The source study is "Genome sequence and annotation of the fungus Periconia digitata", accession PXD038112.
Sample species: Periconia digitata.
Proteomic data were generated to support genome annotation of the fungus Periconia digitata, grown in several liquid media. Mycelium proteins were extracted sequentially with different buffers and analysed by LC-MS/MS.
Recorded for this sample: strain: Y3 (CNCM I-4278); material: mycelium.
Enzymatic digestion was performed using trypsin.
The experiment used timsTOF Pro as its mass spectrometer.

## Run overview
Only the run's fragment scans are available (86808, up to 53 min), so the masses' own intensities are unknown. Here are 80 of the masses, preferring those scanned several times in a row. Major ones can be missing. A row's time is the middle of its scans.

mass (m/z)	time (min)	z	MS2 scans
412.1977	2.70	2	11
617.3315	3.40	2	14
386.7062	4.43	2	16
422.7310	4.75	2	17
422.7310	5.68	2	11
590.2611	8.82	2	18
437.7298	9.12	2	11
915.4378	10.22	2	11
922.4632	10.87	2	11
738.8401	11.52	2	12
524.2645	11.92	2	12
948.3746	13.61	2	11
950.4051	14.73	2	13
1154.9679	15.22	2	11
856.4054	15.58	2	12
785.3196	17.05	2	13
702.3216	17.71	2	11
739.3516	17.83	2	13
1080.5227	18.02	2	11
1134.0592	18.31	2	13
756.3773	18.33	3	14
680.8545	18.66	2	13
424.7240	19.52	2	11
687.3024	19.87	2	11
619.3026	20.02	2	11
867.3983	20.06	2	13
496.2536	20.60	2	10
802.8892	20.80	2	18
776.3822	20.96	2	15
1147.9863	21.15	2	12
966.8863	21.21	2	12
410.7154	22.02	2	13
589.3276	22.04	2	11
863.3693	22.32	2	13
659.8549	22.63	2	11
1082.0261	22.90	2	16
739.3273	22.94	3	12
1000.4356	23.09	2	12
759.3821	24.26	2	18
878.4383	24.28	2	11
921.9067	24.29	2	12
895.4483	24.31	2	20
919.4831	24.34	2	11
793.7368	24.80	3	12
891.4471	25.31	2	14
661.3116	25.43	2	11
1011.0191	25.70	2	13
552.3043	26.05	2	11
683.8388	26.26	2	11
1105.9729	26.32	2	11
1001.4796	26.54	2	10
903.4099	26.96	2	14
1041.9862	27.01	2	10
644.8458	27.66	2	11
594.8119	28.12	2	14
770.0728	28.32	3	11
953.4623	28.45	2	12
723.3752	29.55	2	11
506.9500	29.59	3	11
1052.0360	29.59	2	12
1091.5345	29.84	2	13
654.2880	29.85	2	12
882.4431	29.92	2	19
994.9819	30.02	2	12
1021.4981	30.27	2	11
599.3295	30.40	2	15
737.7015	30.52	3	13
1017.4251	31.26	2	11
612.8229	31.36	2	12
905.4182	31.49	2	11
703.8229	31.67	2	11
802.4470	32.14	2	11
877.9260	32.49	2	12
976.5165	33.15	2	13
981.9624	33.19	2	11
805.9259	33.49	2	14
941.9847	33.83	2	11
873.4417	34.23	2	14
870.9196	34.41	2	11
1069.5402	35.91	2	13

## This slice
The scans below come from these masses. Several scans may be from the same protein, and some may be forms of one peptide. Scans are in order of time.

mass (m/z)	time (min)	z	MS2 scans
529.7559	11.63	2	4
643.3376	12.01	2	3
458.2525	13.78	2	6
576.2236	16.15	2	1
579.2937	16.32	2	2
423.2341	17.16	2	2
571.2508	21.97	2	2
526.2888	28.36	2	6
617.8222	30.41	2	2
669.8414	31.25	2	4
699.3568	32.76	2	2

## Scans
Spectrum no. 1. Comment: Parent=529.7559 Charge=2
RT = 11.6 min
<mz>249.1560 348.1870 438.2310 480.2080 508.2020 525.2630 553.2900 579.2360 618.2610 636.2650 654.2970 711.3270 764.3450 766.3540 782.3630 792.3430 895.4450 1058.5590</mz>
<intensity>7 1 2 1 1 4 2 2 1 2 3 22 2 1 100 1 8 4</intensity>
Top candidate: YIAGESYAGK
Estimated confidence: near certain
Source protein: Carboxypeptidase (PDIGIT_LOCUS6610, A0A9W4UCM6)
Fragment matches:
mz,ion
782.3630,y8
711.3270,y7
895.4450,y9
249.1560,a2
525.2630,y5
654.2970,y6
438.2310,y4
764.3450,y8-H2O
348.1870,b3

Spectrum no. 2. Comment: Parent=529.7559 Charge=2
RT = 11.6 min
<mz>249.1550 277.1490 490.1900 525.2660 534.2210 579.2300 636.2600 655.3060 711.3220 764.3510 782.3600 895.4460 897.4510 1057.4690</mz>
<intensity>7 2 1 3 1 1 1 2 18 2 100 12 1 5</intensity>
The same precursor as scan 1 and at about the same time. The peaks in common include that scan's y5, y7, y8 and y9.
Top candidate: YIAGESYAGK
Estimated confidence: very likely
Source protein: Carboxypeptidase (PDIGIT_LOCUS6610, A0A9W4UCM6)
Fragment matches:
mz,ion
782.3600,y8
711.3220,y7
895.4460,y9
249.1550,a2
525.2660,y5
764.3510,y8-H2O

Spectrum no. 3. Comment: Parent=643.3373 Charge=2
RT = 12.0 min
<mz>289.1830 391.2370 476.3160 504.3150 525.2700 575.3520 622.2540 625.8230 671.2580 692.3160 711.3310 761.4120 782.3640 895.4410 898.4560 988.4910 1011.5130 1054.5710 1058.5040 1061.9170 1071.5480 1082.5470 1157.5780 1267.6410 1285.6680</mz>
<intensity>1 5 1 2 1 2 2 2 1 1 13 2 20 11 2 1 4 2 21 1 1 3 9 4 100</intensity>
Against scan 1, the neutral mass is about 227.16 Da heavier. The peaks in common include that scan's y5, y7, y8 and y9. Shifted by that mass: that scan's b3 to 575.3520 (b5 here).
Top candidate: KVYIAGESYAGK
Estimated confidence: near certain
Source protein: Carboxypeptidase (PDIGIT_LOCUS6610, A0A9W4UCM6)
Fragment matches:
mz,ion
1285.6680,precursor
1058.5040,y10
782.3640,y8
711.3310,y7
895.4410,y9
1157.5780,y11
391.2370,b3
1011.5130,b9
1082.5470,b10
504.3150,b4
761.4120,b7
575.3520,b5
525.2700,y5

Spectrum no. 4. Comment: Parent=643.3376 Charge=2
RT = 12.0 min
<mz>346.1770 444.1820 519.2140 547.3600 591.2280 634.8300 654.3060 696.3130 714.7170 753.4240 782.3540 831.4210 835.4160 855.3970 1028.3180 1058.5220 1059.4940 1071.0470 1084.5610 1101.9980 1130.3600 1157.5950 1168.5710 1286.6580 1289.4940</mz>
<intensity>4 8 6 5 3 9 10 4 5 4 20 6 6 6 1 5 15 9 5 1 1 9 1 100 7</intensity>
Same precursor as scan 3 and at about the same time. The peaks in common include scan 3's y8, y10 and y11.
Top candidate: KVYIAGESYAGK
Estimated confidence: very likely
Source protein: Carboxypeptidase (PDIGIT_LOCUS6610, A0A9W4UCM6)
Fragment matches:
mz,ion
782.3540,y8
654.3060,y6
634.8300,precursor-NH3²⁺
1157.5950,y11
831.4210,b8-NH3
1058.5220,y10

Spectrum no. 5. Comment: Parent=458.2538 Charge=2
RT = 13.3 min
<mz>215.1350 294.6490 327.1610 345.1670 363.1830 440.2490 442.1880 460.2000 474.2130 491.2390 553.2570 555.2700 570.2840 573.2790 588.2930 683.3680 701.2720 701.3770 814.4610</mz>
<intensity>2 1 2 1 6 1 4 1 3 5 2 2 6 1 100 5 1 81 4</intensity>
Top candidate: TIIPQTDK
Estimated confidence: near certain
Source protein: Carboxypeptidase (PDIGIT_LOCUS6610, A0A9W4UCM6)
Fragment matches:
mz,ion
588.2930,y5
701.3770,y6
363.1830,y3
570.2840,y5-H2O
683.3680,y6-H2O
491.2390,y4
814.4610,y7
442.1880,internal PQTD
474.2130,y4-NH3
215.1350,b2
327.1610,internal PQT
294.6490,y5²⁺
345.1670,y3-H2O

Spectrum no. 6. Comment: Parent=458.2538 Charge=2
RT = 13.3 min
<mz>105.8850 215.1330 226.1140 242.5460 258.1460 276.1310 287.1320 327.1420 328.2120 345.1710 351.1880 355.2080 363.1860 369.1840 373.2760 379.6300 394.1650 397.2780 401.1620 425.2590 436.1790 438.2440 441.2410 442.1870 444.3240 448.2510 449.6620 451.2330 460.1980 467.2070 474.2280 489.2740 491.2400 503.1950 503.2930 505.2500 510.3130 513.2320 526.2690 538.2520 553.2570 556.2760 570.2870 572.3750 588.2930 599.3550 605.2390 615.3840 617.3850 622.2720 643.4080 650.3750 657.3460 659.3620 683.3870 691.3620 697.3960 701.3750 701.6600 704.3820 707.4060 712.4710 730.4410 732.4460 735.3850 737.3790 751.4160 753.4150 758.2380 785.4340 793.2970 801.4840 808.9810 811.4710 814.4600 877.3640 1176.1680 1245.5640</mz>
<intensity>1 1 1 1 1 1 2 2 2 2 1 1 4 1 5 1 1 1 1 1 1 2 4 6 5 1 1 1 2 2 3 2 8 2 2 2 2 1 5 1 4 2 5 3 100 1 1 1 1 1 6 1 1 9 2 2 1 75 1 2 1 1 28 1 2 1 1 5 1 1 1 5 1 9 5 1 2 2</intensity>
Same precursor as scan 5 and at about the same time. The peaks in common include scan 5's y3, y4, y5, y6 and y7.
Top candidate: TIIPQTDK
Estimated confidence: near certain
Source protein: Carboxypeptidase (PDIGIT_LOCUS6610, A0A9W4UCM6)
Fragment matches:
mz,ion
588.2930,y5
701.3750,y6
491.2400,y4
442.1870,internal PQTD
570.2870,y5-H2O
814.4600,y7
363.1860,y3
345.1710,y3-H2O
351.1880,y6²⁺

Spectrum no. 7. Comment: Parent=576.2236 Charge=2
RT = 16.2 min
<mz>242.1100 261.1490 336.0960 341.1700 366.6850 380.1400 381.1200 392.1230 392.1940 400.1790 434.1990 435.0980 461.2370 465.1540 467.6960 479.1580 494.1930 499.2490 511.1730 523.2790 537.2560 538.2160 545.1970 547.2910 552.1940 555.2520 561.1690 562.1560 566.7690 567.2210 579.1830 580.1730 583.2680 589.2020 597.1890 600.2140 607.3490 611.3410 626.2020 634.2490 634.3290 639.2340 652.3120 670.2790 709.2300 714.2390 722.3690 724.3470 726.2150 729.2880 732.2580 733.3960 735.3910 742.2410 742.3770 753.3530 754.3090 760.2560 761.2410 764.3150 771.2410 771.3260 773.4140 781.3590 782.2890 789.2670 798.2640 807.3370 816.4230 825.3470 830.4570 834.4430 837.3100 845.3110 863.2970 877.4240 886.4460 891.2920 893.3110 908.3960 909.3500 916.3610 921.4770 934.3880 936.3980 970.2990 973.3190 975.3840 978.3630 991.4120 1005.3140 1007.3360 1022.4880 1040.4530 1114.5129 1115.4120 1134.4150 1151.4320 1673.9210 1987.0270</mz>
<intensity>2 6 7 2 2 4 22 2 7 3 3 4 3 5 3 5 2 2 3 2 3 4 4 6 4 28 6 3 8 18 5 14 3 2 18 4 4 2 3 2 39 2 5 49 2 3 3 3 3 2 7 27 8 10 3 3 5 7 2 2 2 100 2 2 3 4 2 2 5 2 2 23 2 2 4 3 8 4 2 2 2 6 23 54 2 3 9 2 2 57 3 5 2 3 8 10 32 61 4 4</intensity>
Top candidate: C(+57.02)GYTDYMNK
Estimated confidence: near certain
Source protein: Carboxypeptidase (PDIGIT_LOCUS6610, A0A9W4UCM6)
Fragment matches:
mz,ion
771.3260,y6
1151.4320,precursor
991.4120,y8
934.3880,y7
670.2790,y5
555.2520,y4
381.1200,b3
567.2210,precursor-H2O²⁺
597.1890,b5
742.2410,b6-H2O
760.2560,b6
392.1940,y3
732.2580,a6
261.1490,y2
916.3610,y7-H2O
579.1830,b5-H2O
754.3090,y6-NH3
380.1400,internal YTD
863.2970,a7
891.2920,b7
467.6960,y7²⁺
1005.3140,b8
Looks chimeric with: SAASTVSIVC(+57.02)R, charge 2, m/z 575.79; its peaks: y5 634.3290, y6 733.3960, y7 834.4430, y8 921.4770

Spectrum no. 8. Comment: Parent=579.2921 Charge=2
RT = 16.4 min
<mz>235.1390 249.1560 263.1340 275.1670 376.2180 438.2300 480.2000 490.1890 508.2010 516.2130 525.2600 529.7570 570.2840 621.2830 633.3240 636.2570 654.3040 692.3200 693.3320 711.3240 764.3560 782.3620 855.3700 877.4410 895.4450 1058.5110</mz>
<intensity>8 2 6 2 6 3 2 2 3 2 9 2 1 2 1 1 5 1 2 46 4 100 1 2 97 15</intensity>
Against scan 1, this peptide measures about 99.07 Da heavier. Recurring here: that scan's y4, y5, y6, y7, y8 and y9.
Top candidate: VYIAGESYAGK
Estimated confidence: near certain
Source protein: Carboxypeptidase (PDIGIT_LOCUS6610, A0A9W4UCM6)
Fragment matches:
mz,ion
782.3620,y8
895.4450,y9
711.3240,y7
1058.5110,y10
525.2600,y5
235.1390,a2
263.1340,b2
376.2180,b3
654.3040,y6
764.3560,y8-H2O
438.2300,y4
529.7570,y10²⁺
275.1670,y3
877.4410,y9-H2O
570.2840,precursor-H2O²⁺
633.3240,b6

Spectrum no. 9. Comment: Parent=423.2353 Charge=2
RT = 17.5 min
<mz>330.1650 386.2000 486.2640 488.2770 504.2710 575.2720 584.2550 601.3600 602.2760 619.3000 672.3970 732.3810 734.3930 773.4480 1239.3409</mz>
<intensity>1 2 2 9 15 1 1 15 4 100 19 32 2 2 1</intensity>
Top candidate: LIDTLDR
Estimated confidence: near certain
Source protein: Carboxypeptidase (PDIGIT_LOCUS6610, A0A9W4UCM6)
Fragment matches:
mz,ion
619.3000,y5
732.3810,y6
504.2710,y4
602.2760,y5-NH3
386.2000,y3-NH3
486.2640,y4-H2O
330.1650,internal IDT

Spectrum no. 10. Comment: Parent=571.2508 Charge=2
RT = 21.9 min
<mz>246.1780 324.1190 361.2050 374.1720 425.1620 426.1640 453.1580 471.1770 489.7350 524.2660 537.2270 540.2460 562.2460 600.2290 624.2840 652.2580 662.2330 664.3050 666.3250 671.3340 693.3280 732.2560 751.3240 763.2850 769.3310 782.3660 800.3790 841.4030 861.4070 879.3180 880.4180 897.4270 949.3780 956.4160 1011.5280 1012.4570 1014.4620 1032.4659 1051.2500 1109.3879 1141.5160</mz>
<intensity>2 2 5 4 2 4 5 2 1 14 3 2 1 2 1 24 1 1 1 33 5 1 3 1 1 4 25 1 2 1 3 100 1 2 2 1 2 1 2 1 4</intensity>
Top candidate: EDPEFYDVK
Estimated confidence: near certain
Source protein: Carboxypeptidase (PDIGIT_LOCUS6610, A0A9W4UCM6)
Fragment matches:
mz,ion
897.4270,y7
671.3340,y5
800.3790,y6
652.2580,internal PEFYD
524.2660,y4
453.1580,b4-H2O
361.2050,y3
782.3660,y6-H2O
426.1640,internal FYD
751.3240,internal PEFYDV
537.2270,internal PEFY
246.1780,y2
471.1770,b4
600.2290,b5-H2O
324.1190,b3-H2O
763.2850,b6-H2O
1012.4570,y8
562.2460,precursor-H2O²⁺

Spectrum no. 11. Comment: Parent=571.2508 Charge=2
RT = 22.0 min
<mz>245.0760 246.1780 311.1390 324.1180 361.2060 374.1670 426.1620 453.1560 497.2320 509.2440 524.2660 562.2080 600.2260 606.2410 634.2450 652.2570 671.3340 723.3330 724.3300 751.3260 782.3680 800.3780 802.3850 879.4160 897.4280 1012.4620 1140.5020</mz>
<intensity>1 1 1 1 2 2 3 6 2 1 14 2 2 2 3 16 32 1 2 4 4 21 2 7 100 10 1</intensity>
The same precursor as scan 10 and at about the same time. Shared peaks include that scan's y2, y3, y4, y5, y6, y7 and y8.
Top candidate: EDPEFYDVK
Estimated confidence: near certain
Source protein: Carboxypeptidase (PDIGIT_LOCUS6610, A0A9W4UCM6)
Fragment matches:
mz,ion
897.4280,y7
671.3340,y5
800.3780,y6
652.2570,internal PEFYD
524.2660,y4
1012.4620,y8
879.4160,y7-H2O
453.1560,b4-H2O
751.3260,internal PEFYDV
782.3680,y6-H2O
426.1620,internal FYD
600.2260,b5-H2O
361.2060,y3
374.1670,internal PEF
246.1780,y2
324.1180,b3-H2O
245.0760,b2
311.1390,internal FY

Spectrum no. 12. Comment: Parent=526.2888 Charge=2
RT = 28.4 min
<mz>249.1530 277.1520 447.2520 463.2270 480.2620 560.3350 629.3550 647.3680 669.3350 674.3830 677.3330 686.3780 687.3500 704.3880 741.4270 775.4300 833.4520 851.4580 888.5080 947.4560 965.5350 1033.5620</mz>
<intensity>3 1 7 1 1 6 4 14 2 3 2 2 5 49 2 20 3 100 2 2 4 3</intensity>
Top candidate: YLTFPPVSK
Estimated confidence: likely
Source protein: Carboxypeptidase (PDIGIT_LOCUS6610, A0A9W4UCM6), if the peptide is right
Fragment matches:
mz,ion
775.4300,y7
674.3830,y6
888.5080,y8
277.1520,b2

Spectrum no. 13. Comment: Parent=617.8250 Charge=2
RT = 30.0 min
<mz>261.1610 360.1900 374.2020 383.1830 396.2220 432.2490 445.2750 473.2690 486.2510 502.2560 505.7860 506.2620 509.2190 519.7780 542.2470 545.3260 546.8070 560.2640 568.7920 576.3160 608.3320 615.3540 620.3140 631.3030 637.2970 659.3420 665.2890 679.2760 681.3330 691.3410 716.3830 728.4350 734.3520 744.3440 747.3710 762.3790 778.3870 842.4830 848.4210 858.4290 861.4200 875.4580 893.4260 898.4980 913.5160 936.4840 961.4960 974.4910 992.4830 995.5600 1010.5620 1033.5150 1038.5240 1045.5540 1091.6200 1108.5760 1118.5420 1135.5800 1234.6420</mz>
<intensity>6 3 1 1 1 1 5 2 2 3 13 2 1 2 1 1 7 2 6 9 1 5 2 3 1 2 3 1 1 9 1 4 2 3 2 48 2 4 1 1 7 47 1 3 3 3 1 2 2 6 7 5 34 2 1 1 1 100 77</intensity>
Top candidate: VPYIADAMLNK
Estimated confidence: near certain
Source protein: Carboxypeptidase (PDIGIT_LOCUS6610, A0A9W4UCM6)
Fragment matches:
mz,ion
1135.5800,y10
1234.6420,precursor
762.3790,y7
875.4580,y8
1038.5240,y9
576.3160,y5
691.3410,y6
861.4200,b8
360.1900,b3
631.3030,internal PYIADA
473.2690,b4
974.4910,b9
519.7780,y9²⁺
659.3420,b6
858.4290,y8-NH3
1118.5420,y10-NH3

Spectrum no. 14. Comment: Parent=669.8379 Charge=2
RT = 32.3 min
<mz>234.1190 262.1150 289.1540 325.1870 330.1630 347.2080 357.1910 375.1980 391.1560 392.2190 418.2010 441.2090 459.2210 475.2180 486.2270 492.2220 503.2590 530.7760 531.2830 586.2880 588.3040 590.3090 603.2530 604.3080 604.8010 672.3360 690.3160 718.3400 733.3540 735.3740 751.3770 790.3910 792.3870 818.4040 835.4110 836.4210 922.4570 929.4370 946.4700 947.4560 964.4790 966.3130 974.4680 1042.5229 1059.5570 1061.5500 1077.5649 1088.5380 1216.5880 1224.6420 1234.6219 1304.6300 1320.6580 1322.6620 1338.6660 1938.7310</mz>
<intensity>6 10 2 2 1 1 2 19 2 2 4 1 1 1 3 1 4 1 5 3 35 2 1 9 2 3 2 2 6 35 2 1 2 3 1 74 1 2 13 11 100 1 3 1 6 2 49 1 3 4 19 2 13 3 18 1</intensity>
Top candidate: NFIQTFGLENR
Estimated confidence: near certain
Source protein: Carboxypeptidase (PDIGIT_LOCUS6610, A0A9W4UCM6)
Fragment matches:
mz,ion
964.4790,y8
836.4210,y7
1077.5649,y9
735.3740,y6
588.3040,y5
375.1980,b3
1338.6660,precursor
946.4700,y8-H2O
947.4560,y8-NH3
262.1150,b2
604.3080,b5
733.3540,b6-H2O
234.1190,a2
1059.5570,y9-H2O
531.2830,y4
418.2010,y3
503.2590,b4
1224.6420,y10
818.4040,y7-H2O
586.2880,b5-H2O
486.2270,b4-NH3
357.1910,b3-H2O
718.3400,y6-NH3
751.3770,b6
790.3910,b7-H2O
530.7760,y9-NH3²⁺
347.2080,a3

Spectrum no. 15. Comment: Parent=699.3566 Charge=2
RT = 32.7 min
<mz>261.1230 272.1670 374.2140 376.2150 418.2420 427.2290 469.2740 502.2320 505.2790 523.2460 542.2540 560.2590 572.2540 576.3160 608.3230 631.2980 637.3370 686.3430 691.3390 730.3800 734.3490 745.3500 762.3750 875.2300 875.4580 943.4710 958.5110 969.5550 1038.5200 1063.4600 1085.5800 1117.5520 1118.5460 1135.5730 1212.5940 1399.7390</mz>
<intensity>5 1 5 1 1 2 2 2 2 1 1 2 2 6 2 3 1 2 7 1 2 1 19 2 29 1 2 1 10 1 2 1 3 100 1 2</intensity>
Against scan 13, the neutral mass is about 163.06 Da heavier. The peaks in common include that scan's y5, y6, y7, y8, y9 and y10. Moved by the same mass: that scan's b3 to 523.2460 (b4 here).
Top candidate: YVPYIADAMLNK
Estimated confidence: near certain
Source protein: Carboxypeptidase (PDIGIT_LOCUS6610, A0A9W4UCM6)
Fragment matches:
mz,ion
1135.5730,y10
875.4580,y8
762.3750,y7
1038.5200,y9
691.3390,y6
576.3160,y5
261.1230,internal PY
1118.5460,y10-NH3
505.2790,y4
745.3500,y7-NH3
1117.5520,y10-H2O
523.2460,b4

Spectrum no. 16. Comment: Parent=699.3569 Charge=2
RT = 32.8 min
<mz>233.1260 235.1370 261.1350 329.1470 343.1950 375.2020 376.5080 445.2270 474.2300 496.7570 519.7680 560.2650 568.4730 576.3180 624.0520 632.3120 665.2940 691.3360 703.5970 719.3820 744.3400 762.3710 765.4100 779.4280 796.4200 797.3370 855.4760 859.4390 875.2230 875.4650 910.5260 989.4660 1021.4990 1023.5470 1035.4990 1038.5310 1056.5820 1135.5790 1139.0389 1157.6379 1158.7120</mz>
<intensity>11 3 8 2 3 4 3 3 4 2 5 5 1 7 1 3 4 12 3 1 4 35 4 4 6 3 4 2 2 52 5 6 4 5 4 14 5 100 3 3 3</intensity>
The same precursor as scan 15 and at about the same time. Recurring here: scan 15's y5, y6, y8, y9 and y10.
Top candidate: YVPYIADAMLNK
Estimated confidence: near certain
Source protein: Carboxypeptidase (PDIGIT_LOCUS6610, A0A9W4UCM6)
Fragment matches:
mz,ion
1135.5790,y10
875.4650,y8
1038.5310,y9
691.3360,y6
576.3180,y5
519.7680,y9²⁺
1021.4990,y9-NH3

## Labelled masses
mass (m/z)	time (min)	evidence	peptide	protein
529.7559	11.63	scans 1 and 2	YIAGESYAGK	Carboxypeptidase (A0A9W4UCM6)
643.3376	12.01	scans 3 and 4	KVYIAGESYAGK	Carboxypeptidase (A0A9W4UCM6)
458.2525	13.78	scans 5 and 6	TIIPQTDK	Carboxypeptidase (A0A9W4UCM6)
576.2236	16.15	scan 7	C(+57.02)GYTDYMNK	Carboxypeptidase (A0A9W4UCM6)
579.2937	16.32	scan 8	VYIAGESYAGK	Carboxypeptidase (A0A9W4UCM6)
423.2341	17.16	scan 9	LIDTLDR	Carboxypeptidase (A0A9W4UCM6)
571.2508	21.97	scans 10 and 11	EDPEFYDVK	Carboxypeptidase (A0A9W4UCM6)
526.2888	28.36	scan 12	YLTFPPVSK (uncertain)	Carboxypeptidase (A0A9W4UCM6), if the peptide is right
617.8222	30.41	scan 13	VPYIADAMLNK	Carboxypeptidase (A0A9W4UCM6)
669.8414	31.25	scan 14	NFIQTFGLENR	Carboxypeptidase (A0A9W4UCM6)
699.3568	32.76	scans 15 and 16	YVPYIADAMLNK	Carboxypeptidase (A0A9W4UCM6)

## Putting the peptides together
- Scans 1, 2, 3, 4, 5, 6, 7, 8, 9, 10, 11, 13, 14, 15 and 16: 10 peptides of Carboxypeptidase (PDIGIT_LOCUS6610, A0A9W4UCM6). These scans cover residues 53-60, 195-238, 286-294 and 406-412 of its 549 residues. Scan 12 may belong here too.